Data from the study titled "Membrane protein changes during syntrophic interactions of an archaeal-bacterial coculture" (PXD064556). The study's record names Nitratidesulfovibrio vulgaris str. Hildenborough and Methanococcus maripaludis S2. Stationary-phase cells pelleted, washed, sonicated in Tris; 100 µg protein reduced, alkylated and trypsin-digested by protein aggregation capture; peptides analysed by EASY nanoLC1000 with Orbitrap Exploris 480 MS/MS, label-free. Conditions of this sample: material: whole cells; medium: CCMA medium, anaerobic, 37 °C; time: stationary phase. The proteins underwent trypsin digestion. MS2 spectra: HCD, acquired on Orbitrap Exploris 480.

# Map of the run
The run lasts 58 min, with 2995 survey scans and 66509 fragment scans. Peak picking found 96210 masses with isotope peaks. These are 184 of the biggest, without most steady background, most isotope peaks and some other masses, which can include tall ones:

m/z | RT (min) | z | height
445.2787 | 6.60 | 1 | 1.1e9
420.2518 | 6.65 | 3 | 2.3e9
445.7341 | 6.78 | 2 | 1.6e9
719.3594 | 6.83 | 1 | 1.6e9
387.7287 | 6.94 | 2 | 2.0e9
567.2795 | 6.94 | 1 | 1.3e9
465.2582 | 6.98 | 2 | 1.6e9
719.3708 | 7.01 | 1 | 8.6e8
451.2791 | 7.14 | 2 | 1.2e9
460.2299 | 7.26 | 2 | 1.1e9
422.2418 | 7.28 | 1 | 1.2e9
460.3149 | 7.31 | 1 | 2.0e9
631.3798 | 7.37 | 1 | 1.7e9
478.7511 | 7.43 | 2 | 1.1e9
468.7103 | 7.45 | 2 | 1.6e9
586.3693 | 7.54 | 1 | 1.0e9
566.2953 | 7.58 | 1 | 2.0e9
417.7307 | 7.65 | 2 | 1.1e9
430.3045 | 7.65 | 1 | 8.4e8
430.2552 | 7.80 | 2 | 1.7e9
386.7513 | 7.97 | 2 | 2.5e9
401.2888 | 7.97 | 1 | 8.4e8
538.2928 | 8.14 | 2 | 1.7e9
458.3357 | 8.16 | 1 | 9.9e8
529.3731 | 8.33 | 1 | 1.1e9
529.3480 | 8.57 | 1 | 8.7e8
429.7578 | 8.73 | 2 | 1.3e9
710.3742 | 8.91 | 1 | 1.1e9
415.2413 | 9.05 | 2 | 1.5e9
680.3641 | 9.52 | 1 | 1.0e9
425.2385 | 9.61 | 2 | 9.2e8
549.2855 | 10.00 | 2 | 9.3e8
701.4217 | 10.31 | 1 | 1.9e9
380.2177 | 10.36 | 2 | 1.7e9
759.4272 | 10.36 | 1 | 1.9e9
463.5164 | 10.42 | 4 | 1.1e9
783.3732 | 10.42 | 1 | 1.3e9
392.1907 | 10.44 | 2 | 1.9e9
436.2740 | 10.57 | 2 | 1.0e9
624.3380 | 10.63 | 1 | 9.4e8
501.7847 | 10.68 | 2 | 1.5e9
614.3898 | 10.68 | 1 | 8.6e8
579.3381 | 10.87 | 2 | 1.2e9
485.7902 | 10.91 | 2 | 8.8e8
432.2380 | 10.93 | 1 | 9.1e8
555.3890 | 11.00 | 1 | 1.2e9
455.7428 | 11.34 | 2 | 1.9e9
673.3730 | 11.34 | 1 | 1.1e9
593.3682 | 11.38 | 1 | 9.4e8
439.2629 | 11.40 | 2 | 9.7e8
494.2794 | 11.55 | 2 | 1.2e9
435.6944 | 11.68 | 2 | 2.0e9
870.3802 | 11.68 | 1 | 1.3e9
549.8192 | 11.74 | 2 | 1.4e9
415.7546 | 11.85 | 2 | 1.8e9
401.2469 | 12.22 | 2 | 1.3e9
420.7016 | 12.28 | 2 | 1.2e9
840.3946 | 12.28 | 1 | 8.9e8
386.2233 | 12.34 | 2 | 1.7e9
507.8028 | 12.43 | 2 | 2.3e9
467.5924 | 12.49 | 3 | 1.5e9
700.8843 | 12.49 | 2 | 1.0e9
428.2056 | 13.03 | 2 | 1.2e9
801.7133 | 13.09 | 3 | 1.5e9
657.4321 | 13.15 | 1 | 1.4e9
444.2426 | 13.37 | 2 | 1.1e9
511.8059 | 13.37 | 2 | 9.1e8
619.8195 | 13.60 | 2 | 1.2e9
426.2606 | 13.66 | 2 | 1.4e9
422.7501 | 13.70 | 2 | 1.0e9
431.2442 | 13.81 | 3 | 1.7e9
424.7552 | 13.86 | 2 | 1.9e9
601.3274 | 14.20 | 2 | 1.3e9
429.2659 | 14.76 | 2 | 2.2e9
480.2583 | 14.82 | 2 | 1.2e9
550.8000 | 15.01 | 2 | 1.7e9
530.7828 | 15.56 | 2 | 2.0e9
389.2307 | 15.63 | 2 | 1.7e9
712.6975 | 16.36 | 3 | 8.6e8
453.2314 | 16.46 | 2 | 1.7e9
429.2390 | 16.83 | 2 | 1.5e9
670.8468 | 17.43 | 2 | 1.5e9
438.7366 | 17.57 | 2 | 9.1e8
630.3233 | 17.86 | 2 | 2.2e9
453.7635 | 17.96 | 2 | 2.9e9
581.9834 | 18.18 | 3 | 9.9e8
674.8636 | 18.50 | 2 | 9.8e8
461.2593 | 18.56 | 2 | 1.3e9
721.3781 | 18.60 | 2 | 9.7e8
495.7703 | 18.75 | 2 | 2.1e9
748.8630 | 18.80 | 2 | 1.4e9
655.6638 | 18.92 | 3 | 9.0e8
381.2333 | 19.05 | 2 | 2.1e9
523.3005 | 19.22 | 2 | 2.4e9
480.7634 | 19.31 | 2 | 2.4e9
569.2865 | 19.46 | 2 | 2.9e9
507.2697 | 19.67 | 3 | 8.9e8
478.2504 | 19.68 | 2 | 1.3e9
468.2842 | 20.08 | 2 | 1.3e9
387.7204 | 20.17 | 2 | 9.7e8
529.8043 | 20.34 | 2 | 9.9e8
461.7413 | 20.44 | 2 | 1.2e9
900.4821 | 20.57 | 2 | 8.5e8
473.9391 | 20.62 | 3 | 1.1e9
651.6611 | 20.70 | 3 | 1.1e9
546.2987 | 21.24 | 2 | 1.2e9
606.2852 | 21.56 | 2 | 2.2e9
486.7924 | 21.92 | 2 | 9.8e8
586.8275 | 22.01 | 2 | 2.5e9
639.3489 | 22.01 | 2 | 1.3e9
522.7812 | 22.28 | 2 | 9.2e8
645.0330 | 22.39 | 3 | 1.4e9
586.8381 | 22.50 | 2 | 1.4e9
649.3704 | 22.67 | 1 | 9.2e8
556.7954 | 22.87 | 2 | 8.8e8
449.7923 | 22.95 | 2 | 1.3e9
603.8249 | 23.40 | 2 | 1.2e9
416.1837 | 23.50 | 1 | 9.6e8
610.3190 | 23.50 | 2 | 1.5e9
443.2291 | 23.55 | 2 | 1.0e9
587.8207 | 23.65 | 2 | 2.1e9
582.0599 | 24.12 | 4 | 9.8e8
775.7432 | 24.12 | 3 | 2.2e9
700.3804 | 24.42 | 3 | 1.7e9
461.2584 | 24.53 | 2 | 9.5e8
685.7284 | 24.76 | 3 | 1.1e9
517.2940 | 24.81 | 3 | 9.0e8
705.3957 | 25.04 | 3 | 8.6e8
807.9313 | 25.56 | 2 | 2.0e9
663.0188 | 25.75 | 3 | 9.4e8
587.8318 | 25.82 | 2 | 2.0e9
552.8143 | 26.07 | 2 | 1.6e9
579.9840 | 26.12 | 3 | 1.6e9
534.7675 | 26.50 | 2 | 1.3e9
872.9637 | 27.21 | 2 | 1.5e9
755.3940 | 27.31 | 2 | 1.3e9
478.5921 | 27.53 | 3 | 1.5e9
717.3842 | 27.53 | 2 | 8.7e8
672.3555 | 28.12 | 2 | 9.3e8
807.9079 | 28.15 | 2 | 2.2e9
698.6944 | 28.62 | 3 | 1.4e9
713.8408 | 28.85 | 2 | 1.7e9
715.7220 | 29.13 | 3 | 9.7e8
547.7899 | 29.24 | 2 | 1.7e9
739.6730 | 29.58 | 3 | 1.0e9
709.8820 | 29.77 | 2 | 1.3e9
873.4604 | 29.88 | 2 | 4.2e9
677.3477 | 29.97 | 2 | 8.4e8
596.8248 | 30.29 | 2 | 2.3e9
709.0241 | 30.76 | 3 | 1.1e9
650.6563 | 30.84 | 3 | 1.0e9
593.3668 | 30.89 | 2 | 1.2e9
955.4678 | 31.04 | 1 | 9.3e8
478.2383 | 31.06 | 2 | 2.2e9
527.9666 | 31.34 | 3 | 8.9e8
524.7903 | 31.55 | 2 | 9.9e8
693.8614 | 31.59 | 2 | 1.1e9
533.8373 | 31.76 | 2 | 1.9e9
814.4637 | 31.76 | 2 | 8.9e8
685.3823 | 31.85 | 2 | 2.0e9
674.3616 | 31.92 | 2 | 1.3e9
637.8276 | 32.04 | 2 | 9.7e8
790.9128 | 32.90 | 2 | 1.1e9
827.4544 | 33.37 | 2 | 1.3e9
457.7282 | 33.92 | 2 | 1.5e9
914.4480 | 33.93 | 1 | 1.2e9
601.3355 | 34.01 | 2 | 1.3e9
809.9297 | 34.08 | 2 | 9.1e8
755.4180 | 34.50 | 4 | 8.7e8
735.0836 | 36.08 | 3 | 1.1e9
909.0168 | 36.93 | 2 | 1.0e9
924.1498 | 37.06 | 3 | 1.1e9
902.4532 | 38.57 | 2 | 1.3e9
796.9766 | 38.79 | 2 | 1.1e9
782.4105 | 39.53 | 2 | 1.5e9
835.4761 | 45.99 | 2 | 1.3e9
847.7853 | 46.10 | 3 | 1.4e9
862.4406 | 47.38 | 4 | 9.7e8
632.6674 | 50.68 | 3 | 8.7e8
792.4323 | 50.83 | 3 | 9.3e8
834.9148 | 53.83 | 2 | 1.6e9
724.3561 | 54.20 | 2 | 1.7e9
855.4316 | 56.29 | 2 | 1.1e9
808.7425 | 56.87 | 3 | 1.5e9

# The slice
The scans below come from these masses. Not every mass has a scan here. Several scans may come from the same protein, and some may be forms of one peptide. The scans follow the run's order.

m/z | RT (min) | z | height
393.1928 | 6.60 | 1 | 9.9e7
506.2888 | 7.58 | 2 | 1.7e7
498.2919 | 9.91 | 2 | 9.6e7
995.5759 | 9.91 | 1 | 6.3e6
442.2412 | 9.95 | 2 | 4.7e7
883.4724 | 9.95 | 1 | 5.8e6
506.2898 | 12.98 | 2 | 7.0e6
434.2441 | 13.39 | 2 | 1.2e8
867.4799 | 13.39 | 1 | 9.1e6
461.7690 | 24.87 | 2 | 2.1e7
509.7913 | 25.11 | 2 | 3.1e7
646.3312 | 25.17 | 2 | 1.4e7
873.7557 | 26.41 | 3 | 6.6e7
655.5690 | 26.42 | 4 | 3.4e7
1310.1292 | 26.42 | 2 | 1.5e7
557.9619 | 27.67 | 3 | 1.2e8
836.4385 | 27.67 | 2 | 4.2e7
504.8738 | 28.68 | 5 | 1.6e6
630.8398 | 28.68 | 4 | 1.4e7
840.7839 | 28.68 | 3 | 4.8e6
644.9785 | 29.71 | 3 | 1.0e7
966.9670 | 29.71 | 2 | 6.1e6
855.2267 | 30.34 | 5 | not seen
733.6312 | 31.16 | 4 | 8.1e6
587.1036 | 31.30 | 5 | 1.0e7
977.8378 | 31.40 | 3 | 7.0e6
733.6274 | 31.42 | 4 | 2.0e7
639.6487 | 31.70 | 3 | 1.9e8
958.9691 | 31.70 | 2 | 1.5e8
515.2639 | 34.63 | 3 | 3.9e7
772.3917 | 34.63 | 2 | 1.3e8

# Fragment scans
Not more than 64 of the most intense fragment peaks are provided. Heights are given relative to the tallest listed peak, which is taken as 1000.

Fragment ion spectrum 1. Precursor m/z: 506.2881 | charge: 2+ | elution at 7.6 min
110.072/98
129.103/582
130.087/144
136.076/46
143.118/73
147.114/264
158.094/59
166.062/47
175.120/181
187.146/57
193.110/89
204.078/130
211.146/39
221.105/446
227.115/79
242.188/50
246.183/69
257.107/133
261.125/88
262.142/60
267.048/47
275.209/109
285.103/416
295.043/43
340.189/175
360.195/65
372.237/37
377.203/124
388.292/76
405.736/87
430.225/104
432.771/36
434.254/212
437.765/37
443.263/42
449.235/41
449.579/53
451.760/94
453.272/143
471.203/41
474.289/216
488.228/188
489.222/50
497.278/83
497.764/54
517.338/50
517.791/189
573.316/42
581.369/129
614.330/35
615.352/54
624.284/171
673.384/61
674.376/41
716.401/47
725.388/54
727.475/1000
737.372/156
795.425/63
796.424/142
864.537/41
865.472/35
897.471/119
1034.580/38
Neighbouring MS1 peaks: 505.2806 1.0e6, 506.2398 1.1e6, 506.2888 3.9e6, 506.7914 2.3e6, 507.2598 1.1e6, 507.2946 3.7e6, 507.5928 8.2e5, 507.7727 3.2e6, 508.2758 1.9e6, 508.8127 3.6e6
Suggested sequence: M(ox)HPIEIKK
Certainty: 0.99
From: Rubredoxin-oxygen oxidoreductase (roO, Q726B7, Nitratidesulfovibrio vulgaris)
Assigned peaks:
y1 147.114
y2 275.209
y3 388.292
y4 517.338
y6 727.475
y7 864.537
y7^2 432.771
b2 285.103
b5 624.284
b6 737.372
b7 865.472
y1-H2O 129.103
y1-NH3 130.087
b2-CH4SO 221.105
a2 257.107
prec-CH4SO^2 474.289
internal PIE 340.189
internal PIEI 453.272
internal PIEIK 581.369
imm(H) 110.072

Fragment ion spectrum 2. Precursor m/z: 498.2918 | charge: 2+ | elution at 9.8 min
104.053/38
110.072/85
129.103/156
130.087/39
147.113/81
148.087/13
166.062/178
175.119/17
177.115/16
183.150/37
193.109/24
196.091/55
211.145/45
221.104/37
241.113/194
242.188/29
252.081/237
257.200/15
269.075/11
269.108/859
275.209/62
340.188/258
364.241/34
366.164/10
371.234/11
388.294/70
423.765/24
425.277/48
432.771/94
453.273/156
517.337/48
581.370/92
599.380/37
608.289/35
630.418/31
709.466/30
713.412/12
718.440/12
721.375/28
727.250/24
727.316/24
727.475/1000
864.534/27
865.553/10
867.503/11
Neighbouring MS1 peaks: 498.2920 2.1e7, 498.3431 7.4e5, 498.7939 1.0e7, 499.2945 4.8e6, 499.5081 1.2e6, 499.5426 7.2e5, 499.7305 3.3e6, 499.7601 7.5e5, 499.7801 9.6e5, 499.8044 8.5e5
Compared with scan 1, this peptide measures about 15.99 Da lighter. Shared peaks include scan 1's y1, y2, y3, y4, y6, y7 and y7^2. Shifted by that mass: that scan's b2 to 269.108, b5 to 608.289, b6 to 721.375.
Suggested sequence: MHPIEIKK
Certainty: 0.99
From: Rubredoxin-oxygen oxidoreductase (roO, Q726B7, Nitratidesulfovibrio vulgaris)
Assigned peaks:
y1 147.113
y2 275.209
y3 388.294
y4 517.337
y5 630.418
y6 727.475
y6^2 364.241
y7 864.534
y7^2 432.771
b2 269.108
b3 366.164
b5 608.289
b6 721.375
y1-H2O 129.103
y1-NH3 130.087
y2-H2O 257.200
y6-H2O 709.466
y7-H2O^2 423.765
a2 241.113
internal PI-CO 183.150
internal PI 211.145
internal IK 242.188
internal PIE 340.188
internal PIEI 453.273
internal PIEIK 581.370
imm(M) 104.053
imm(H) 110.072

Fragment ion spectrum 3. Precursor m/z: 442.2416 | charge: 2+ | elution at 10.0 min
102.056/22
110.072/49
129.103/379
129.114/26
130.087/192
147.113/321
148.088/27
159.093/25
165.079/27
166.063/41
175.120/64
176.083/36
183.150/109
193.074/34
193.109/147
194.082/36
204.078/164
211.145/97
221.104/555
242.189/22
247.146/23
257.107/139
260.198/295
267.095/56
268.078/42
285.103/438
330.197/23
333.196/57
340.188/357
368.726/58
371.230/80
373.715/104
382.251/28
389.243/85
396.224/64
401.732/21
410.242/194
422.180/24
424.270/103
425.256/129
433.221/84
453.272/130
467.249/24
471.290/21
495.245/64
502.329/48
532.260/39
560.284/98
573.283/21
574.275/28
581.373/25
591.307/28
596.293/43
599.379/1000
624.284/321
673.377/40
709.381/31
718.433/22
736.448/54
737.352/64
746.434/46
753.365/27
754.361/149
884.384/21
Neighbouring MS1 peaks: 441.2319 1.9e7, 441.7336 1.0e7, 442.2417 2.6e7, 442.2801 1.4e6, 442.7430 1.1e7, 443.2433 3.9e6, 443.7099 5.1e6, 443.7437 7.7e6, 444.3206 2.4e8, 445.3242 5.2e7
Relative to scan 1, the neutral mass is about 128.09 Da lighter. The peaks in common include scan 1's b2, b5 and y1. Moved by the same mass, divided by the ion's charge: scan 1's y3 to 260.198 (y2 here), y4 to 389.243 (y3 here), y6 to 599.379 (y5 here), y7 to 736.448 (y6 here), y7^2 to 368.726 (y6^2 here).
Suggested sequence: M(ox)HPIEIK
Certainty: 0.99
From: Rubredoxin-oxygen oxidoreductase (roO, Q726B7, Nitratidesulfovibrio vulgaris)
Assigned peaks:
y1 147.113
y2 260.198
y3 389.243
y4 502.329
y5 599.379
y6 736.448
y6^2 368.726
b2 285.103
b4 495.245
b5 624.284
b6 737.352
y1-H2O 129.103
y1-NH3 130.087
y2-H2O 242.189
y3-H2O 371.230
y5-H2O 581.373
y6-H2O 718.433
b2-CH4SO 221.104
b2-H2O 267.095
b5-CH4SO 560.284
a2 257.107
a4 467.249
a5 596.293
prec-CH4SO^2 410.242
internal PI-CO 183.150
internal PI 211.145
internal PIE 340.188
internal PIEI 453.272
imm(E) 102.056
imm(H) 110.072

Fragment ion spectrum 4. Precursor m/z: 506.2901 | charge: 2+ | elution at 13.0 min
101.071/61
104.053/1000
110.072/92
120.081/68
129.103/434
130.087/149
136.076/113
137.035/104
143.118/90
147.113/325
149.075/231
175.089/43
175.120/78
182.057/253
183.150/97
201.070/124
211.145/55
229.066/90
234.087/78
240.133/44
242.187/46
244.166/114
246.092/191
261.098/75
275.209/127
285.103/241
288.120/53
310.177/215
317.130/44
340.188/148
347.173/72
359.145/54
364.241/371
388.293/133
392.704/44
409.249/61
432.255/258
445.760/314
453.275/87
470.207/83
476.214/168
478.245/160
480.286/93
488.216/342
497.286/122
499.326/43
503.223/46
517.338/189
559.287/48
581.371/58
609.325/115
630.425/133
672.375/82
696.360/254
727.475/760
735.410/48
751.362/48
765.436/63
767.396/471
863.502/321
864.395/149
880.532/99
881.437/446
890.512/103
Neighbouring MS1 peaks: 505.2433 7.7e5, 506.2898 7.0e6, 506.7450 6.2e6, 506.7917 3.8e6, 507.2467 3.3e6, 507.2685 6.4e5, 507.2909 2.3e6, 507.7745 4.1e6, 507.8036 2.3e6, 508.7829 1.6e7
Same precursor as scan 1, but 5 min later. Shared peaks include scan 1's b2, y1, y2, y3, y4 and y6.
Suggested sequence: M(ox)HPIEIKK
Certainty: 0.99
From: Rubredoxin-oxygen oxidoreductase (roO, Q726B7, Nitratidesulfovibrio vulgaris)
Assigned peaks:
y1 147.113
y2 275.209
y3 388.293
y4 517.338
y5 630.425
y6 727.475
y6^2 364.241
b2 285.103
y1-H2O 129.103
y1-NH3 130.087
y4-H2O 499.326
prec-H2O^2 497.286
internal PIE 340.188
internal PIEI 453.275
internal PIEIK 581.371
imm(M) 104.053
imm(H) 110.072
Looks chimeric with: MNASEAVYK (2+, m/z 506.74): b2 246.092, y2 310.177, b3 317.130, y3 409.249, y4 480.286, y5 609.325, y6 696.360, y7 767.396, y8 881.437

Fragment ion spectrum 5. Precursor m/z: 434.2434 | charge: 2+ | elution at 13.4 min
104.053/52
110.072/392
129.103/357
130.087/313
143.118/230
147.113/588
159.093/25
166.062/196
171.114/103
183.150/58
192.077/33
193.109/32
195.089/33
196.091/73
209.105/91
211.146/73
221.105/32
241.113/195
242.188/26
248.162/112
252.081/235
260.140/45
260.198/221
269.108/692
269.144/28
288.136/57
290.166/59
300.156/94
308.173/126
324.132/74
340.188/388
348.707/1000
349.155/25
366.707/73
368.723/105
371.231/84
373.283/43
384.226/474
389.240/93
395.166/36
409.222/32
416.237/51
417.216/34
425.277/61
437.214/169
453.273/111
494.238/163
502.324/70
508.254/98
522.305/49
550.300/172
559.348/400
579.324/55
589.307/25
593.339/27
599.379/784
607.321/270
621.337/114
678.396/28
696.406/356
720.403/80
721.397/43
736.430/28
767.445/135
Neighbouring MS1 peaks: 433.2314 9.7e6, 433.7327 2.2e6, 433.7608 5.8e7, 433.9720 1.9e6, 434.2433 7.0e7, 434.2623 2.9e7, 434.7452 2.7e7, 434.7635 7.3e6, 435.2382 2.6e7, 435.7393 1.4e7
Relative to scan 3, this peptide measures about 16.00 Da lighter. Recurring here: scan 3's y1, y2, y3, y4, y5, y6 and y6^2. Shifted by that mass: that scan's b2 to 269.108.
Suggested sequence: MHPIEIK
Certainty: 0.99
From: Rubredoxin-oxygen oxidoreductase (roO, Q726B7, Nitratidesulfovibrio vulgaris)
Assigned peaks:
y1 147.113
y2 260.198
y3 389.240
y4 502.324
y5 599.379
y6 736.430
y6^2 368.723
b2 269.108
y1-H2O 129.103
y1-NH3 130.087
y2-H2O 242.188
y3-H2O 371.231
a2 241.113
internal PIE 340.188
internal PIEI 453.273
imm(M) 104.053
imm(H) 110.072

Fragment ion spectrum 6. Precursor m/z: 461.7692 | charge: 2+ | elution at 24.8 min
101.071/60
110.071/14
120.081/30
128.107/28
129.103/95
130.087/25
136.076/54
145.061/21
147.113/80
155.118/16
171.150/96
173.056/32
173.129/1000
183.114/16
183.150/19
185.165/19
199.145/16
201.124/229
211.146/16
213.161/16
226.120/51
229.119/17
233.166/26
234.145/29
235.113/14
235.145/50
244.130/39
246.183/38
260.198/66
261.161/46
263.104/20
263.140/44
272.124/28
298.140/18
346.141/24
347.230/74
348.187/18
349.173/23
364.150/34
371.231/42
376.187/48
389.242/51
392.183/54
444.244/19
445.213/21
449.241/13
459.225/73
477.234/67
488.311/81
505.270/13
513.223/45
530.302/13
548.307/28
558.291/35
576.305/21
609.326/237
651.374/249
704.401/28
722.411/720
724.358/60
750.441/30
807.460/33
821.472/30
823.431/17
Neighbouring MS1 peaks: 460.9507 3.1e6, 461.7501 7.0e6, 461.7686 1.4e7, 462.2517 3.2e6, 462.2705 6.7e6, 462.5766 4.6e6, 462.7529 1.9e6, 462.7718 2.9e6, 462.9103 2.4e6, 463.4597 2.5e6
Suggested sequence: TVLFDTVK
Certainty: 0.99
From: Rubredoxin-oxygen oxidoreductase (roO, Q726B7, Nitratidesulfovibrio vulgaris)
Assigned peaks:
y1 147.113
y2 246.183
y3 347.230
y5 609.326
y6 722.411
y7 821.472
b2 201.124
b5 576.305
y1-H2O 129.103
y1-NH3 130.087
y4-H2O 444.244
y6-H2O 704.401
b2-H2O 183.114
b5-H2O 558.291
a2 173.129
a5 548.307
internal VL-CO 185.165
internal VL 213.161
internal LF-CO 233.166
internal LF 261.161
internal FD 263.104
internal FDT-H2O 346.141
internal FDT 364.150
internal LFD 376.187
internal LFDT 477.234
imm(F) 120.081

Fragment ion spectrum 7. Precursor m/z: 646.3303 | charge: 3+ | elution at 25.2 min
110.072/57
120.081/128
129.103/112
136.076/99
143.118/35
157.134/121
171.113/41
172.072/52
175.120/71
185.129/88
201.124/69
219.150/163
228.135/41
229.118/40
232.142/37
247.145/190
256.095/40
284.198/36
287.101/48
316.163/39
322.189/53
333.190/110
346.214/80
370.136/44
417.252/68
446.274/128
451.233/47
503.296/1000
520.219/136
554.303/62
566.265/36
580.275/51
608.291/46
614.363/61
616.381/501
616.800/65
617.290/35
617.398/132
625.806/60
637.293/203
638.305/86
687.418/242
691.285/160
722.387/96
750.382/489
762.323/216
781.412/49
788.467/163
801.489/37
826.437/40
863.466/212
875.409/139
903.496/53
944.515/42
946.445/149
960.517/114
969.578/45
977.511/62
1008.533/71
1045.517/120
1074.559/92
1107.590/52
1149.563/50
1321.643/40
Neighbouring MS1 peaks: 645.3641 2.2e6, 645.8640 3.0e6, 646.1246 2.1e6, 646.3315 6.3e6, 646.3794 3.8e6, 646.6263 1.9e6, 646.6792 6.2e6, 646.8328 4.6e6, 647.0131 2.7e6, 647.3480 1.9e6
Suggested sequence: unknown

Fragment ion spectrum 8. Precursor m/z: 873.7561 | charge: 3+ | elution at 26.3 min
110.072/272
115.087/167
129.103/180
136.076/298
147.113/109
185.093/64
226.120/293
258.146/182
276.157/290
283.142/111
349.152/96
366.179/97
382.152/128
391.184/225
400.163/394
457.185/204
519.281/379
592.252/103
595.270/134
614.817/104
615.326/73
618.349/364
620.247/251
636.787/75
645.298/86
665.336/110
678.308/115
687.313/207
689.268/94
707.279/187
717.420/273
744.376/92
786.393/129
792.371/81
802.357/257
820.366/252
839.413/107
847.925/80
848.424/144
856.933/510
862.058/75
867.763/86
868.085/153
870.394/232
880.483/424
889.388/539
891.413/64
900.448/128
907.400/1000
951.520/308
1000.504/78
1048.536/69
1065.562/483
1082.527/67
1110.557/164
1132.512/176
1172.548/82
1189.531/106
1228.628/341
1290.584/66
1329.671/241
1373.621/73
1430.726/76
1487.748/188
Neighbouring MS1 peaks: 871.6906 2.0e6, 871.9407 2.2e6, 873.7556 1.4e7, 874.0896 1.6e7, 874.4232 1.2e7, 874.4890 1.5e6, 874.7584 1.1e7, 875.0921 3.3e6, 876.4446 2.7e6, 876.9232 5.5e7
Suggested sequence: DFHGYSLSPQGTTYNAYVVKDEK
Certainty: 0.99
From: Rubredoxin-oxygen oxidoreductase (roO, Q726B7, Nitratidesulfovibrio vulgaris)
Assigned peaks:
y1 147.113
y2 276.157
y3 391.184
y4 519.281
y5 618.349
y6 717.420
y7 880.483
y8 951.520
y9 1065.562
y10 1228.628
y10^2 614.817
y11 1329.671
y11^2 665.336
y12 1430.726
y13 1487.748
y13^2 744.376
y15^2 856.933
y16^2 900.448
y18^2 1000.504
y20^2 1110.557
y21^3 786.393
b3 400.163
b4 457.185
b5 620.247
b6 707.279
b7 820.366
b8 907.400
b10 1132.512
b11 1189.531
b11^2 595.270
b12 1290.584
b16^2 870.394
b21^2 1172.548
y1-H2O 129.103
y2-H2O 258.146
y9-NH3 1048.536
y15-H2O^2 847.925
y15-NH3^2 848.424
b3-H2O 382.152
b6-H2O 689.268
b7-H2O 802.357
b8-H2O 889.388
b12-H2O^2 636.787
b13-H2O 1373.621
b13-H2O^2 687.313
a5 592.252
a7 792.371
prec-NH3^3 868.085
internal SP 185.093
internal PQ 226.120
internal PQG 283.142
internal YNA 349.152
imm(H) 110.072
imm(Y) 136.076

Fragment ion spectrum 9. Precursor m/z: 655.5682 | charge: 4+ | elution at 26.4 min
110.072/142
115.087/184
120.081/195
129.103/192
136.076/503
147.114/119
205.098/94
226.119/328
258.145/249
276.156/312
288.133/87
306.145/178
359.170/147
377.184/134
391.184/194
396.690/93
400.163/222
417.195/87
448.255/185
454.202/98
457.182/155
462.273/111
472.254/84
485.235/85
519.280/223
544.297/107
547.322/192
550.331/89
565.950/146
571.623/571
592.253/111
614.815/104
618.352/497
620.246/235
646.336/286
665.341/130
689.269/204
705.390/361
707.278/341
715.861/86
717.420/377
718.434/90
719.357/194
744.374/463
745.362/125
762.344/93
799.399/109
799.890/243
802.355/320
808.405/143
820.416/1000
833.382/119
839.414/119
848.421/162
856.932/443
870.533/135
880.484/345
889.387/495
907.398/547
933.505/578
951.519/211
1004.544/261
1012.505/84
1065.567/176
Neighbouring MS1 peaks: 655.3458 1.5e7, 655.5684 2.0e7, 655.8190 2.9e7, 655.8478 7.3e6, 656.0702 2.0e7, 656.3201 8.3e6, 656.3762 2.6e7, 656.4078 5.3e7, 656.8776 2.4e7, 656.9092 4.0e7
Same neutral mass as scan 8, at another charge and at about the same time. Shared peaks include that scan's y6, y7, y8, y9, y10^2, y11^2, y13^2 and y15^2.
Suggested sequence: DFHGYSLSPQGTTYNAYVVKDEK
Certainty: 0.99
From: Rubredoxin-oxygen oxidoreductase (roO, Q726B7, Nitratidesulfovibrio vulgaris)
Assigned peaks:
y1 147.114
y2 276.156
y3 391.184
y4 519.280
y5 618.352
y6 717.420
y7 880.484
y8 951.519
y9 1065.567
y10^2 614.815
y11^2 665.341
y12^2 715.861
y13^2 744.374
y14^2 808.405
y15^2 856.932
y15^3 571.623
b3 400.163
b4 457.182
b5 620.246
b6 707.278
b8 907.398
b8^2 454.202
y1-H2O 129.103
y2-H2O 258.145
y8-H2O 933.505
y14-H2O^2 799.399
y14-NH3^2 799.890
y15-NH3^2 848.421
b6-H2O 689.269
b7-H2O 802.355
b8-H2O 889.387
a5 592.253
internal PQ 226.119
internal PQGTT 485.235
imm(H) 110.072
imm(F) 120.081
imm(Y) 136.076

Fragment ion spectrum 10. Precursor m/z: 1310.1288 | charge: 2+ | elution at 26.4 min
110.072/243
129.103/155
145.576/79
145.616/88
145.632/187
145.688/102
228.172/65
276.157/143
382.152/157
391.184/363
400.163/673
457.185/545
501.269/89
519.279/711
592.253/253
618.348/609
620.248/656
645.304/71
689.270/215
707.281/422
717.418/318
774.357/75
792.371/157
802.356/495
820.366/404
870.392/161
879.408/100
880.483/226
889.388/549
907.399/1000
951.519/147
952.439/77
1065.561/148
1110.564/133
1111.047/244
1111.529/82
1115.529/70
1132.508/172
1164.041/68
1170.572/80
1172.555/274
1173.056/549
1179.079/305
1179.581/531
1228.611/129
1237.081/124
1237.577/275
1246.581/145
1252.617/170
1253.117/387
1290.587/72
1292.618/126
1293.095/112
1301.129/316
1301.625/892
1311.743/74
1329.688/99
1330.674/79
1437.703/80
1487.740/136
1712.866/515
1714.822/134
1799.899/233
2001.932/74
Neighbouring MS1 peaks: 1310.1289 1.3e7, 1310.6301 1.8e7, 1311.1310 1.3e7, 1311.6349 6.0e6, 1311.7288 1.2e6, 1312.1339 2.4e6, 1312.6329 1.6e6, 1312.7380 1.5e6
Same neutral mass as scan 9, at another charge and at about the same time. The peaks in common include scan 9's y2, y3, y4, y5, y6, y7, y8 and y9.
Suggested sequence: DFHGYSLSPQGTTYNAYVVKDEK
Certainty: 0.99
From: Rubredoxin-oxygen oxidoreductase (roO, Q726B7, Nitratidesulfovibrio vulgaris)
Assigned peaks:
y2 276.157
y3 391.184
y4 519.279
y5 618.348
y6 717.418
y7 880.483
y8 951.519
y9 1065.561
y13 1487.740
y15 1712.866
y16 1799.899
y21^2 1179.079
y22^2 1252.617
b3 400.163
b4 457.185
b5 620.248
b6 707.281
b7 820.366
b8 907.399
b10 1132.508
b12 1290.587
b16^2 870.392
b21^2 1172.555
b22^2 1237.081
y1-H2O 129.103
y4-H2O 501.269
y21-NH3^2 1170.572
b3-H2O 382.152
b6-H2O 689.270
b7-H2O 802.356
b8-H2O 889.388
b21-NH3^2 1164.041
a5 592.253
a7 792.371
a8 879.408
prec-H2O^2 1301.129
prec-NH3^2 1301.625
internal VK 228.172
imm(H) 110.072
b21^2 M+1 1173.056
y21^2 M+1 1179.581
b22^2 M+1 1237.577
y22^2 M+1 1253.117

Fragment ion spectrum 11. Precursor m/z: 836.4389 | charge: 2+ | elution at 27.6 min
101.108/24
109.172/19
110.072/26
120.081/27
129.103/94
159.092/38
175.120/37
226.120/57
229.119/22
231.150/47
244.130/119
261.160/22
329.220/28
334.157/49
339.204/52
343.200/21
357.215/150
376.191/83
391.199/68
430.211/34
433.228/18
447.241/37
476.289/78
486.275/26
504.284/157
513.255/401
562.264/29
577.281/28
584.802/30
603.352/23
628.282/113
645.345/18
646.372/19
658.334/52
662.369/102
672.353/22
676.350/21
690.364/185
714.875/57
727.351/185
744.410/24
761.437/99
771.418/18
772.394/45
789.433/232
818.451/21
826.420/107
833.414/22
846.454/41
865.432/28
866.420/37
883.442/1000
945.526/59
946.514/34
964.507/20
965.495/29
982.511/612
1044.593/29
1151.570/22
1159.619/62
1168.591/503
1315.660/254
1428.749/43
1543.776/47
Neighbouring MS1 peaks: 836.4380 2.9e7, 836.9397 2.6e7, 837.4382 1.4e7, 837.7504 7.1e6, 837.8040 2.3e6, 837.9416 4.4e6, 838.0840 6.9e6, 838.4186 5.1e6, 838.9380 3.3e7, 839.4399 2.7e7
Suggested sequence: KDIFWVGVVDHNSR
Certainty: 0.99
From: Rubredoxin-oxygen oxidoreductase (roO, Q726B7, Nitratidesulfovibrio vulgaris)
Assigned peaks:
y1 175.120
y3 376.191
y4 513.255
y5 628.282
y6 727.351
y7 826.420
y8 883.442
y9 982.511
y10 1168.591
y10^2 584.802
y11 1315.660
y11^2 658.334
y12 1428.749
y12^2 714.875
y13 1543.776
y13^2 772.394
b2 244.130
b3 357.215
b4 504.284
b5 690.364
b6 789.433
b7 846.454
b8 945.526
b9 1044.593
b10 1159.619
y8-H2O 865.432
y8-NH3 866.420
y9-H2O 964.507
y10-NH3 1151.570
b2-H2O 226.120
b3-H2O 339.204
b4-H2O 486.275
b5-H2O 672.353
b6-H2O 771.418
a1 101.108
a3 329.220
a4 476.289
a5 662.369
a6 761.437
internal DI 229.119
internal IF 261.160
internal FW 334.157
internal FWV 433.228
internal IFW 447.241
imm(H) 110.072
imm(F) 120.081
imm(W) 159.092

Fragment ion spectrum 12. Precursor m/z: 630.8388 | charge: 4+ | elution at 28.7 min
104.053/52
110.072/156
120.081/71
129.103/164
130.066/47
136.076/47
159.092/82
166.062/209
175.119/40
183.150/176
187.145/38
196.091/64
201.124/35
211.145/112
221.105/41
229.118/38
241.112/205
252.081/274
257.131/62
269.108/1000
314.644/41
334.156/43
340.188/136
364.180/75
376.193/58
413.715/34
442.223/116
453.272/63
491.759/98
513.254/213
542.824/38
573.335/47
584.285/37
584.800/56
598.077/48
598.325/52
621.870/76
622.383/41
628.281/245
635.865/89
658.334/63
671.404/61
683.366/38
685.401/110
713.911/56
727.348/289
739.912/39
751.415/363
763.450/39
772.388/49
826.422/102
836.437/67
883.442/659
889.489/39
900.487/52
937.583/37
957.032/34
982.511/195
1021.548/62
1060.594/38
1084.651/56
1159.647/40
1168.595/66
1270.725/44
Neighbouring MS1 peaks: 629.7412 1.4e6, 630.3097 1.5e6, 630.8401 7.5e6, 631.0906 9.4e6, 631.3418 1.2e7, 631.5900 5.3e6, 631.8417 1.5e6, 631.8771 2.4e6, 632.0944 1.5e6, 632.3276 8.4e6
Relative to scan 11, the neutral mass is about 848.46 Da heavier. The peaks in common include scan 11's y6, y7, y8, y9, y10, y10^2, y11^2 and y13^2.
Suggested sequence: MHPIEIKKDIFWVGVVDHNSR
Certainty: 0.99
From: Rubredoxin-oxygen oxidoreductase (roO, Q726B7, Nitratidesulfovibrio vulgaris)
Assigned peaks:
y1 175.119
y3 376.193
y4 513.254
y4^2 257.131
y5 628.281
y5^2 314.644
y6 727.348
y6^2 364.180
y7 826.422
y7^2 413.715
y8 883.442
y8^2 442.223
y9 982.511
y9^2 491.759
y10 1168.595
y10^2 584.800
y11^2 658.334
y13^2 772.388
y14^2 836.437
y15^2 900.487
y16^2 957.032
y17^2 1021.548
y19^3 751.415
y20^4 598.077
b2 269.108
a2 241.112
internal PI-CO 183.150
internal DI-CO 201.124
internal PI 211.145
internal DI 229.118
internal FW 334.156
internal PIE 340.188
internal PIEI 453.272
imm(M) 104.053
imm(H) 110.072
imm(F) 120.081
imm(W) 159.092
y20^4 M+1 598.325

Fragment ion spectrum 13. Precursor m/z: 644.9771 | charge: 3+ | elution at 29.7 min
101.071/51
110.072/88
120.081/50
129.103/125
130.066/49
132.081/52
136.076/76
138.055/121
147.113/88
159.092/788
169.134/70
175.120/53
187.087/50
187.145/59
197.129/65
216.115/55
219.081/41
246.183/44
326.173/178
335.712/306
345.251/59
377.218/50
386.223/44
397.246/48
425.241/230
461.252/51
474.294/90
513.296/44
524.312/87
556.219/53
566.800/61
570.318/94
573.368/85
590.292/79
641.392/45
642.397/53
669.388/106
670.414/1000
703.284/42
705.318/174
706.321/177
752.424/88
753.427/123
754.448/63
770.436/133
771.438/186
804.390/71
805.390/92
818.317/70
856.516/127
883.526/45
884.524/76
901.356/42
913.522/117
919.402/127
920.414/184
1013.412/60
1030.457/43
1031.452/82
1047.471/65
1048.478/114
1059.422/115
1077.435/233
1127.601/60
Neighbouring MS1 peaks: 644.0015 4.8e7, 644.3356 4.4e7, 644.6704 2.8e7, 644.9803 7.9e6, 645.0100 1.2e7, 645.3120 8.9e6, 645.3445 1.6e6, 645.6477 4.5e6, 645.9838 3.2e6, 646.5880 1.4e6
Suggested sequence: AM(ox)EAHFDTTGWPVEVVK
Certainty: 0.90
From: Rubredoxin-oxygen oxidoreductase (roO, Q726B7, Nitratidesulfovibrio vulgaris)
Assigned peaks:
y1 147.113
y2 246.183
y3 345.251
y4 474.294
y5 573.368
y6 670.414
y6^2 335.712
y8 913.522
b2 219.081
b5 556.219
b6 703.284
b7 818.317
b10 1077.435
y1-H2O 129.103
b8-H2O 901.356
b10-H2O 1059.422
internal PV-CO 169.134
internal PV 197.129
internal PVE 326.173
internal PVEV 425.241
internal PVEVV 524.312
imm(H) 110.072
imm(F) 120.081
imm(W) 159.092

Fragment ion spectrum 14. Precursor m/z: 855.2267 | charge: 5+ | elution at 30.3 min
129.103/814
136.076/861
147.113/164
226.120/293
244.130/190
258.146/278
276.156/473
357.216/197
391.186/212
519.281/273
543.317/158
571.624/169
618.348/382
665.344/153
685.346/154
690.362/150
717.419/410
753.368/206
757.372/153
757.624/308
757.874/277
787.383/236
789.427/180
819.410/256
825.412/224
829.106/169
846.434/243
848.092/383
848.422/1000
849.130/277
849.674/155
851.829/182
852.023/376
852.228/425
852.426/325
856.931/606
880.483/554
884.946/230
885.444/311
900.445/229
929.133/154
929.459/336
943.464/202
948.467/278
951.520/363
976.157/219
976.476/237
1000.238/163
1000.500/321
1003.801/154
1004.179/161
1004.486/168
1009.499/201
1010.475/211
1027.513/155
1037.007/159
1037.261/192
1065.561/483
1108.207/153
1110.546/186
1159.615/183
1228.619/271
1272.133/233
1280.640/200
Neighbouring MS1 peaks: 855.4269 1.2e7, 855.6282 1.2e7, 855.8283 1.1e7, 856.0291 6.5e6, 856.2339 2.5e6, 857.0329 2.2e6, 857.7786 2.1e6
Against scan 8, this peptide measures about 1652.85 Da heavier. Recurring here: that scan's y8, y9, y10, y11^2, y15^2, y16^2, y18^2 and y20^2.
Suggested sequence: KDIFWVGVVDHNSRDFHGYSLSPQGTTYNAYVVKDEK
Certainty: 0.99
From: Rubredoxin-oxygen oxidoreductase (roO, Q726B7, Nitratidesulfovibrio vulgaris)
Assigned peaks:
y1 147.113
y2 276.156
y3 391.186
y4 519.281
y5 618.348
y6 717.419
y7 880.483
y8 951.520
y9 1065.561
y10 1228.619
y11^2 665.344
y15^2 856.931
y15^3 571.624
y16^2 900.445
y18^2 1000.500
y20^2 1110.546
b2 244.130
b3 357.216
b5 690.362
b6 789.427
b10 1159.615
b15^2 884.946
b20^3 787.383
b22^2 1280.640
b24^3 929.133
y1-H2O 129.103
y2-H2O 258.146
y15-NH3^2 848.422
y17-NH3^2 948.467
b2-H2O 226.120
b22-NH3^2 1272.133
prec-NH3^5 851.829
imm(Y) 136.076
prec-NH3^5 M+1 852.023
prec-NH3^5 M+2 852.228
prec-NH3^5 M+3 852.426
b15^2 M+1 885.444
b24^3 M+1 929.459

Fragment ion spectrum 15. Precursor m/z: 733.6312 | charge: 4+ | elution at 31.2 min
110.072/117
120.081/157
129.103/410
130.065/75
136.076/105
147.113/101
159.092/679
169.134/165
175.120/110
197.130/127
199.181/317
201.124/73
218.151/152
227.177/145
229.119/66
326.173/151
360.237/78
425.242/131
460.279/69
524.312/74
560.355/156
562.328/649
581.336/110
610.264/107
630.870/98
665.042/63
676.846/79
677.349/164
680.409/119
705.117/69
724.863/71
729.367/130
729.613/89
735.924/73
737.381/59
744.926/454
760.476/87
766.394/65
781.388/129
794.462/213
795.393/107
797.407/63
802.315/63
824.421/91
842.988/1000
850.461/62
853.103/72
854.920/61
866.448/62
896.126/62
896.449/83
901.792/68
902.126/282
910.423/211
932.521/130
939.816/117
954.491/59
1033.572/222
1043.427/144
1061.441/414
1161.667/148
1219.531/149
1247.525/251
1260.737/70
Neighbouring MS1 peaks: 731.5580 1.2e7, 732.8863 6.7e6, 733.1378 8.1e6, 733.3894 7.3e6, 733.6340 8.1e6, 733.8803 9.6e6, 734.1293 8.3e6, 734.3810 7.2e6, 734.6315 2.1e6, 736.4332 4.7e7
Suggested sequence: AMEAHFDTTGWPVEVVKTGDSISIGKR
Certainty: 0.99
From: Rubredoxin-oxygen oxidoreductase (roO, Q726B7, Nitratidesulfovibrio vulgaris)
Assigned peaks:
y1 175.120
y3 360.237
y5 560.355
y7 760.476
y9 932.521
y10 1033.572
y11 1161.667
y11^2 581.336
y12 1260.737
y12^2 630.870
y13^2 680.409
y14^2 744.926
y15^2 794.462
y16^2 842.988
y16^3 562.328
b10 1061.441
b11 1247.525
y14-H2O^2 735.924
b10-H2O 1043.427
a11 1219.531
prec-NH3^4 729.367
internal PV-CO 169.134
internal PV 197.130
internal SI 201.124
internal VE 229.119
internal PVE 326.173
internal PVEV 425.242
internal PVEVV 524.312
imm(H) 110.072
imm(F) 120.081
imm(W) 159.092
prec-NH3^4 M+1 729.613

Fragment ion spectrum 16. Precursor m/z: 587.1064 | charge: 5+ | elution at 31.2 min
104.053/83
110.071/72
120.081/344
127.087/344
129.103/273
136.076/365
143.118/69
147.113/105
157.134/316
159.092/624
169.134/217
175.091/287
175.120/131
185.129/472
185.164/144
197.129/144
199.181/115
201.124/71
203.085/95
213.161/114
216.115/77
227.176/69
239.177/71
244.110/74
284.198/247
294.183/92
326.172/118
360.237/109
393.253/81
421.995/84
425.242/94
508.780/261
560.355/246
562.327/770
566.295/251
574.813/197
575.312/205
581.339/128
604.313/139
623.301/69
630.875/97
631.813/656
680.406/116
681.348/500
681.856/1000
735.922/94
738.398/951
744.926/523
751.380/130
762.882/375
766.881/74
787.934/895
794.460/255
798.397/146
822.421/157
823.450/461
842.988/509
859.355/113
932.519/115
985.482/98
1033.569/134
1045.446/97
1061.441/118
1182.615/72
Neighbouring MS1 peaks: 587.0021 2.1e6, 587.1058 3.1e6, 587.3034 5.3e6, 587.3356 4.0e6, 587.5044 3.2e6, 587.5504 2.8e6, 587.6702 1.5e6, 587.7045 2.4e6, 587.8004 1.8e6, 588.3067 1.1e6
Same neutral mass as scan 15, in a different charge state and at about the same time. Shared peaks include that scan's y10, y11^2, y12^2, y13^2, y14^2, y15^2, y16^2 and y16^3.
Suggested sequence: AMEAHFDTTGWPVEVVKTGDSISIGKR
Certainty: 0.99
From: Rubredoxin-oxygen oxidoreductase (roO, Q726B7, Nitratidesulfovibrio vulgaris)
Assigned peaks:
y1 175.120
y3 360.237
y5 560.355
y9 932.519
y10 1033.569
y11^2 581.339
y12^2 630.875
y13^2 680.406
y14^2 744.926
y15^2 794.460
y16^2 842.988
y16^3 562.327
b2 203.085
b10 1061.441
y10-NH3^2 508.780
y14-H2O^2 735.922
a2 175.091
internal PVE 326.172
internal PVEV 425.242
imm(M) 104.053
imm(H) 110.071
imm(F) 120.081
imm(W) 159.092

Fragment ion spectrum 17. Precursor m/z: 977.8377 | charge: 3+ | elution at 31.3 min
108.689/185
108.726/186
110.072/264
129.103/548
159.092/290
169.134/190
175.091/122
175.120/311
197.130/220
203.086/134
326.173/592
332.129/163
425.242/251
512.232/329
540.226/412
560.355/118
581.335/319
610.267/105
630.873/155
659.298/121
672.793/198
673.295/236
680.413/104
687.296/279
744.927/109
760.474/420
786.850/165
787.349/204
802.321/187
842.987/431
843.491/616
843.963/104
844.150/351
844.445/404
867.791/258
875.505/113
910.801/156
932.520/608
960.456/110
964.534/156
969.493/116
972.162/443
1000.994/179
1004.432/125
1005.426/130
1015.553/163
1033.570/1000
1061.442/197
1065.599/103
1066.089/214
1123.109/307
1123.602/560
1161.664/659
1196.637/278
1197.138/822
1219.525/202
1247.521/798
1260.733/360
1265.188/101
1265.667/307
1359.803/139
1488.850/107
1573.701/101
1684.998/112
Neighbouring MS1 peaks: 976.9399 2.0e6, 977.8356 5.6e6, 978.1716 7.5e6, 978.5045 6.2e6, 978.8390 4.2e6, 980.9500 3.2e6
The same neutral mass as scan 16, at another charge and at about the same time. Recurring here: scan 16's y5, y9, y10, y11^2, y12^2, y13^2, y14^2 and y16^2.
Suggested sequence: AMEAHFDTTGWPVEVVKTGDSISIGKR
Certainty: 0.99
From: Rubredoxin-oxygen oxidoreductase (roO, Q726B7, Nitratidesulfovibrio vulgaris)
Assigned peaks:
y1 175.120
y5 560.355
y7 760.474
y8 875.505
y9 932.520
y10 1033.570
y11 1161.664
y11^2 581.335
y12 1260.733
y12^2 630.873
y13 1359.803
y13^2 680.413
y14 1488.850
y14^2 744.927
y16^2 842.987
y18^2 964.534
y20^2 1065.599
y21^2 1123.109
y22^2 1196.637
b2 203.086
b3 332.129
b5 540.226
b6 687.296
b7 802.321
b9 1004.432
b10 1061.442
b11 1247.521
b12^2 672.793
b14^2 786.850
y10-H2O 1015.553
a2 175.091
a5 512.232
a6 659.298
a11 1219.525
prec-NH3^3 972.162
internal PV-CO 169.134
internal PV 197.130
internal PVE 326.173
internal PVEV 425.242
imm(H) 110.072
imm(W) 159.092
b12^2 M+1 673.295
b14^2 M+1 787.349
y16^2 M+1 843.491
y21^2 M+1 1123.602

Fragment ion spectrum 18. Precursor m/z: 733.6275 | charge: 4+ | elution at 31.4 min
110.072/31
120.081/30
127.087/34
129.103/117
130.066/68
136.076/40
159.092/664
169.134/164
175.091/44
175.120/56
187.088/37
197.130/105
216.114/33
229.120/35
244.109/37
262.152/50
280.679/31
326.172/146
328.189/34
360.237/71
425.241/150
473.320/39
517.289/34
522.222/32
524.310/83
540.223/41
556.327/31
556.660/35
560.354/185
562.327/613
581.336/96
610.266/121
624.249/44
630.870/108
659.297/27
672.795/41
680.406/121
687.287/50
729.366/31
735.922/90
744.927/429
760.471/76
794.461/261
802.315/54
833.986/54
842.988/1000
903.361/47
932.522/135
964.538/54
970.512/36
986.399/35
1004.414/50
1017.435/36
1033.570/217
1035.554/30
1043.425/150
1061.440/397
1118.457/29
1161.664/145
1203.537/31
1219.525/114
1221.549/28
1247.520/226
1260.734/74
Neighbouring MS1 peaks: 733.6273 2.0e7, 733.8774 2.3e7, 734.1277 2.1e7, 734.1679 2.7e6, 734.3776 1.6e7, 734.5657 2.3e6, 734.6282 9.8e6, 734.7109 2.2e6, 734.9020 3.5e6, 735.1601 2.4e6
Same neutral mass as scan 17, at another charge and at about the same time. Shared peaks include scan 17's y11, y11^2, y12, y12^2, y13^2, y14^2, y16^2 and y18^2.
Suggested sequence: AMEAHFDTTGWPVEVVKTGDSISIGKR
Certainty: 0.99
From: Rubredoxin-oxygen oxidoreductase (roO, Q726B7, Nitratidesulfovibrio vulgaris)
Assigned peaks:
y1 175.120
y3 360.237
y4 473.320
y5 560.354
y5^2 280.679
y7 760.471
y9 932.522
y10 1033.570
y10^2 517.289
y11 1161.664
y11^2 581.336
y12 1260.734
y12^2 630.870
y13^2 680.406
y14^2 744.927
y15^2 794.461
y16^2 842.988
y16^3 562.327
y18^2 964.538
b5 540.223
b7 802.315
b9 1004.414
b10 1061.440
b11 1247.520
b12^2 672.795
y14-H2O^2 735.922
y16-H2O^2 833.986
b9-H2O 986.399
b10-H2O 1043.425
a2 175.091
a11 1219.525
prec-NH3^4 729.366
internal PV-CO 169.134
internal PV 197.130
internal GW-CO 216.114
internal VE 229.120
internal GW 244.109
internal PVE 326.172
internal VEV 328.189
internal PVEV 425.241
internal PVEVV 524.310
imm(H) 110.072
imm(F) 120.081
imm(W) 159.092

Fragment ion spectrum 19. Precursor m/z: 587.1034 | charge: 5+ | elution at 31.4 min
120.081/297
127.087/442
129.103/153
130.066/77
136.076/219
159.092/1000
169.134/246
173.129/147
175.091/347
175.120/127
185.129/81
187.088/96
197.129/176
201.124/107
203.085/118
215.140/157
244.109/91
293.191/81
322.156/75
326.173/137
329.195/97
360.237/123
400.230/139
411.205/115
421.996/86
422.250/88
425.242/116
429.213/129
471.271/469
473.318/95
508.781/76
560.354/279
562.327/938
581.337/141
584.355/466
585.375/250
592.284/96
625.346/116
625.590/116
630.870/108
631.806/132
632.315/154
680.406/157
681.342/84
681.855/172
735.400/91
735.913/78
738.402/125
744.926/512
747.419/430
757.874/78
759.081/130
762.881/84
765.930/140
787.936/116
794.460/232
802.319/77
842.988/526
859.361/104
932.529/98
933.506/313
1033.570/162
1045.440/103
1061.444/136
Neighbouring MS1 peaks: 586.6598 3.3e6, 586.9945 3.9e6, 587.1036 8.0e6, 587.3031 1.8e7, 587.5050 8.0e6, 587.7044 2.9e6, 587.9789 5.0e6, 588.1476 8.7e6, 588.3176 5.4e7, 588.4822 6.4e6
Same neutral mass as scan 18, at another charge and at about the same time. Shared peaks include scan 18's y10, y11^2, y12^2, y13^2, y14^2, y15^2, y16^2 and y16^3.
Suggested sequence: AMEAHFDTTGWPVEVVKTGDSISIGKR
Certainty: 0.99
From: Rubredoxin-oxygen oxidoreductase (roO, Q726B7, Nitratidesulfovibrio vulgaris)
Assigned peaks:
y1 175.120
y3 360.237
y4 473.318
y5 560.354
y9 932.529
y10 1033.570
y11^2 581.337
y12^2 630.870
y13^2 680.406
y14^2 744.926
y15^2 794.460
y16^2 842.988
y16^3 562.327
b2 203.085
b7 802.319
b10 1061.444
y14-H2O^2 735.913
a2 175.091
internal PV-CO 169.134
internal SI-CO 173.129
internal PV 197.129
internal SI 201.124
internal GW 244.109
internal PVE 326.173
internal PVEV 425.242
imm(F) 120.081
imm(W) 159.092

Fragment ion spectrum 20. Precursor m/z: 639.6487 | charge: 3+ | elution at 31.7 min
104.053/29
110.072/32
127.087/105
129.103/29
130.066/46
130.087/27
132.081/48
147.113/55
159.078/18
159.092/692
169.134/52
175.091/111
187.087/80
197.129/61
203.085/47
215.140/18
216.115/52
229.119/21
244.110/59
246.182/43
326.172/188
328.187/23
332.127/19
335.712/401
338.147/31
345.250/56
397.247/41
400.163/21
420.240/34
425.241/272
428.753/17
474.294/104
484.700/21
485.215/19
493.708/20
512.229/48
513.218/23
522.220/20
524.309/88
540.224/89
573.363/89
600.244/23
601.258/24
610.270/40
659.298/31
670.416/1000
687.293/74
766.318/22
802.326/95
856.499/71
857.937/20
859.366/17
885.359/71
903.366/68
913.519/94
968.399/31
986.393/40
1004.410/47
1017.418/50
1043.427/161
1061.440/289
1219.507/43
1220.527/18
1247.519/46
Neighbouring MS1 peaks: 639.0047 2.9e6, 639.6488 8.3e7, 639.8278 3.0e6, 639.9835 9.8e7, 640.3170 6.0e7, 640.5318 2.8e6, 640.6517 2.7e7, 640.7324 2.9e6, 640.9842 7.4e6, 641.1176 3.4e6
Relative to scan 13, this peptide measures about 15.99 Da lighter. Recurring here: scan 13's y1, y2, y3, y4, y5, y6, y6^2 and y8. Shifted by that mass: that scan's b5 to 540.224, b6 to 687.293, b7 to 802.326, b10 to 1061.440.
Suggested sequence: AMEAHFDTTGWPVEVVK
Certainty: 0.99
From: Rubredoxin-oxygen oxidoreductase (roO, Q726B7, Nitratidesulfovibrio vulgaris)
Assigned peaks:
y1 147.113
y2 246.182
y3 345.250
y4 474.294
y5 573.363
y6 670.416
y6^2 335.712
y7 856.499
y7^2 428.753
y8 913.519
y15^2 857.937
b2 203.085
b3 332.127
b5 540.224
b6 687.293
b7 802.326
b8 903.366
b9 1004.410
b10 1061.440
b11 1247.519
y1-H2O 129.103
y1-NH3 130.087
y7-NH3^2 420.240
b5-H2O 522.220
b8-H2O 885.359
b9-H2O 986.393
b9-H2O^2 493.708
b10-H2O 1043.427
a2 175.091
a5 512.229
a6 659.298
internal TG 159.078
internal PV-CO 169.134
internal PV 197.129
internal GW-CO 216.115
internal VE 229.119
internal GW 244.110
internal PVE 326.172
internal VEV 328.187
internal EAH 338.147
internal HFD 400.163
internal PVEV 425.241
internal EAHF 485.215
internal PVEVV 524.309
imm(M) 104.053
imm(H) 110.072
imm(W) 159.092

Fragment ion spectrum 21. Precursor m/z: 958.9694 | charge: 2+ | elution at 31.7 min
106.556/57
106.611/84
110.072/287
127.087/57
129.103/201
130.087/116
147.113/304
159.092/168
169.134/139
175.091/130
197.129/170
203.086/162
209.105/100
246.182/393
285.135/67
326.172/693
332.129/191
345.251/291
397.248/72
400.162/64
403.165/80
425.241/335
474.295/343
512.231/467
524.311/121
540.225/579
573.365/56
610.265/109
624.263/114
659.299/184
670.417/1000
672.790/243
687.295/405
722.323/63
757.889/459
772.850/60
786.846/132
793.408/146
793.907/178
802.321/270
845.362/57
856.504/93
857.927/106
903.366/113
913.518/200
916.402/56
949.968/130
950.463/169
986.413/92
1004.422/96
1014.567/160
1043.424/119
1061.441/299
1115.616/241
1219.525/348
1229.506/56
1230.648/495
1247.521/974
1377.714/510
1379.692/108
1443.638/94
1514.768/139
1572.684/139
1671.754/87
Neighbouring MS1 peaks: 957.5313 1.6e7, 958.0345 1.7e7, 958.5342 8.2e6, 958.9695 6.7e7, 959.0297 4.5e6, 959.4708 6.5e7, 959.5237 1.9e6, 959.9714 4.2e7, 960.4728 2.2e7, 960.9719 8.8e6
Same neutral mass as scan 20, in a different charge state and at about the same time. The peaks in common include that scan's y2, y3, y4, y5, y6, y7, y8 and y15^2.
Suggested sequence: AMEAHFDTTGWPVEVVK
Certainty: 0.99
From: Rubredoxin-oxygen oxidoreductase (roO, Q726B7, Nitratidesulfovibrio vulgaris)
Assigned peaks:
y1 147.113
y2 246.182
y3 345.251
y4 474.295
y5 573.365
y6 670.417
y7 856.504
y8 913.518
y9 1014.567
y10 1115.616
y11 1230.648
y12 1377.714
y13 1514.768
y13^2 757.889
y14^2 793.408
y15^2 857.927
b2 203.086
b3 332.129
b4 403.165
b5 540.225
b6 687.295
b7 802.321
b8 903.366
b9 1004.422
b10 1061.441
b11 1247.521
b11^2 624.263
b12^2 672.790
b13 1443.638
b13^2 722.323
b14 1572.684
b14^2 786.846
b15 1671.754
y1-H2O 129.103
y1-NH3 130.087
b9-H2O 986.413
b10-H2O 1043.424
b11-H2O 1229.506
a2 175.091
a5 512.231
a6 659.299
a11 1219.525
prec-H2O^2 949.968
prec-NH3^2 950.463
internal PV-CO 169.134
internal PV 197.129
internal AH 209.105
internal HF 285.135
internal PVE 326.172
internal HFD 400.162
internal PVEV 425.241
internal PVEVV 524.311
imm(H) 110.072
imm(W) 159.092
y14^2 M+1 793.907

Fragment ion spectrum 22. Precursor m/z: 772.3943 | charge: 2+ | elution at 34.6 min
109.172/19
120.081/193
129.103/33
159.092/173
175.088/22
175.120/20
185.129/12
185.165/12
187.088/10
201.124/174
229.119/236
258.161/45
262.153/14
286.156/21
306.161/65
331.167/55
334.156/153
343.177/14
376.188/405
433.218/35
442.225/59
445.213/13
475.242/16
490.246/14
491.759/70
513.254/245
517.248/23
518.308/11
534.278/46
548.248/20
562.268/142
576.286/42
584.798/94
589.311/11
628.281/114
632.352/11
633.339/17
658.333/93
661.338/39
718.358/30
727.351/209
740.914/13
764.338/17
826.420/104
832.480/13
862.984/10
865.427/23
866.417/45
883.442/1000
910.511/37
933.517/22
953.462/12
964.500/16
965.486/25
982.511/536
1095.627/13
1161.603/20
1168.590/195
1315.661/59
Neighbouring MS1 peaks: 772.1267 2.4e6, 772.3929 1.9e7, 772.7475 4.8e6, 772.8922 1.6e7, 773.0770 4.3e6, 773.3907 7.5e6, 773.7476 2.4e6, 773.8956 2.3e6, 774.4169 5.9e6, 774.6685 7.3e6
Compared with scan 11, the neutral mass is about 128.09 Da lighter. Shared peaks include that scan's y4, y5, y6, y7, y8, y9, y11 and y11^2. Moved by the same mass: scan 11's b3 to 229.119 (b2 here), b4 to 376.188 (b3 here), b5 to 562.268 (b4 here), b6 to 661.338 (b5 here), b7 to 718.358 (b6 here).
Suggested sequence: DIFWVGVVDHNSR
Certainty: 0.99
From: Rubredoxin-oxygen oxidoreductase (roO, Q726B7, Nitratidesulfovibrio vulgaris)
Assigned peaks:
y1 175.120
y2 262.153
y4 513.254
y5 628.281
y6 727.351
y7 826.420
y8 883.442
y8^2 442.225
y9 982.511
y9^2 491.759
y11 1315.661
y11^2 658.333
b2 229.119
b3 376.188
b4 562.268
b5 661.338
b6 718.358
b10 1168.590
b10^2 584.798
y8-H2O 865.427
y8-NH3 866.417
y8-H2O^2 433.218
y9-H2O 964.500
y9-NH3 965.486
y10-NH3^2 576.286
a2 201.124
a5 633.339
internal WV-CO 258.161
internal WV 286.156
internal FW-CO 306.161
internal FW 334.156
internal WVG 343.177
internal FWVG 490.246
imm(F) 120.081
imm(W) 159.092

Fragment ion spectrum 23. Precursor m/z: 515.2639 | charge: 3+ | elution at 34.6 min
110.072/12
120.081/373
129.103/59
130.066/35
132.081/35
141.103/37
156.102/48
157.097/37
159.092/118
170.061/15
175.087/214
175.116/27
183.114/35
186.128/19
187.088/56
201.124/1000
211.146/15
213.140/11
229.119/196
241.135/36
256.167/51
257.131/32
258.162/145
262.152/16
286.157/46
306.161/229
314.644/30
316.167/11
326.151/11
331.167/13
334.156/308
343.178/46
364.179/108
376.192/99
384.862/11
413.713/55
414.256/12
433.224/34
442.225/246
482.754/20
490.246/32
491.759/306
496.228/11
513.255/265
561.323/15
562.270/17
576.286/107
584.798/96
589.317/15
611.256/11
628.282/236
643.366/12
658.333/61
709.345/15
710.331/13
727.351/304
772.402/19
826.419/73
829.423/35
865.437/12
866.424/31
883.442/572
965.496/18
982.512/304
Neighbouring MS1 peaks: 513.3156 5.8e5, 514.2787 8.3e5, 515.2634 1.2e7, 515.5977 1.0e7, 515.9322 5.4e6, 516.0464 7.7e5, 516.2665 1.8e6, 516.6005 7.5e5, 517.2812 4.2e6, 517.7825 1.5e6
Same neutral mass as scan 22, in a different charge state and at about the same time. Shared peaks include scan 22's y5, y6, y7, y8, y8^2, y9, y9^2 and y11^2.
Suggested sequence: DIFWVGVVDHNSR
Certainty: 0.99
From: Rubredoxin-oxygen oxidoreductase (roO, Q726B7, Nitratidesulfovibrio vulgaris)
Assigned peaks:
y2 262.152
y4 513.255
y4^2 257.131
y5 628.282
y5^2 314.644
y6 727.351
y6^2 364.179
y7 826.419
y7^2 413.713
y8 883.442
y8^2 442.225
y9 982.512
y9^2 491.759
y11^2 658.333
b2 229.119
b3 376.192
b4 562.270
b10^2 584.798
y4-NH3 496.228
y5-NH3 611.256
y6-H2O 709.345
y6-NH3 710.331
y8-H2O 865.437
y9-H2O^2 482.754
y10-NH3^2 576.286
a2 201.124
internal VG-CO 129.103
internal VG 157.097
internal VGV 256.167
internal WV-CO 258.162
internal WV 286.157
internal FW-CO 306.161
internal FW 334.156
internal WVG 343.178
internal FWV 433.224
internal FWVG 490.246
imm(H) 110.072
imm(F) 120.081
imm(W) 159.092

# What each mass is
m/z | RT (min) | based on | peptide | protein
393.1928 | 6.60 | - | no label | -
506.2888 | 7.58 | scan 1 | M(ox)HPIEIKK | roO
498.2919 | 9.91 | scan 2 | MHPIEIKK | roO
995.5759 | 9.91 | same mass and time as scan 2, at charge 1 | MHPIEIKK | roO
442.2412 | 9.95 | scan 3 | M(ox)HPIEIK | roO
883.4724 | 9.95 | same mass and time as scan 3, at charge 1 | M(ox)HPIEIK | roO
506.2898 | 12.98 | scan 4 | M(ox)HPIEIKK | roO
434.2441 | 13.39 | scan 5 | MHPIEIK | roO
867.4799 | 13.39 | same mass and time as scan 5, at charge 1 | MHPIEIK | roO
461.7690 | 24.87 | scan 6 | TVLFDTVK | roO
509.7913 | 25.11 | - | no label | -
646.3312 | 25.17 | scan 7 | no label | -
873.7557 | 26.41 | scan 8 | DFHGYSLSPQGTTYNAYVVKDEK | roO
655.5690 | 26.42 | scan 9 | DFHGYSLSPQGTTYNAYVVKDEK | roO
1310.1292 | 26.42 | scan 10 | DFHGYSLSPQGTTYNAYVVKDEK | roO
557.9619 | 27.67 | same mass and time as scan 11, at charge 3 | KDIFWVGVVDHNSR | roO
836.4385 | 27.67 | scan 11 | KDIFWVGVVDHNSR | roO
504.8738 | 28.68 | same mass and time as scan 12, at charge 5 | MHPIEIKKDIFWVGVVDHNSR | roO
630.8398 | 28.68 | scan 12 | MHPIEIKKDIFWVGVVDHNSR | roO
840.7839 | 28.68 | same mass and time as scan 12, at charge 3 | MHPIEIKKDIFWVGVVDHNSR | roO
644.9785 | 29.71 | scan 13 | AM(ox)EAHFDTTGWPVEVVK | roO
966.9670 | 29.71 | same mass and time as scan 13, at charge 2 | AM(ox)EAHFDTTGWPVEVVK | roO
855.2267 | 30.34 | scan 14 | KDIFWVGVVDHNSRDFHGYSLSPQGTTYNAYVVKDEK | roO
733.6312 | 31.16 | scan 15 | AMEAHFDTTGWPVEVVKTGDSISIGKR | roO
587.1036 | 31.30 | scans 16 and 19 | AMEAHFDTTGWPVEVVKTGDSISIGKR | roO
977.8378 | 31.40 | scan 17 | AMEAHFDTTGWPVEVVKTGDSISIGKR | roO
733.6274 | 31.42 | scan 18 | AMEAHFDTTGWPVEVVKTGDSISIGKR | roO
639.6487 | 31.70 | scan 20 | AMEAHFDTTGWPVEVVK | roO
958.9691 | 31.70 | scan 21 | AMEAHFDTTGWPVEVVK | roO
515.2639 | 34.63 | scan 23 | DIFWVGVVDHNSR | roO
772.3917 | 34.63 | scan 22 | DIFWVGVVDHNSR | roO

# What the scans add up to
- Scans 1, 2, 3, 4, 5, 6, 8, 9, 10, 11, 12, 13, 14, 15, 16, 17, 18, 19, 20, 21, 22 and 23: 10 peptides of Rubredoxin-oxygen oxidoreductase (roO, Q726B7, Nitratidesulfovibrio vulgaris). These scans cover residues 1-52 and 109-135 of its 402 residues.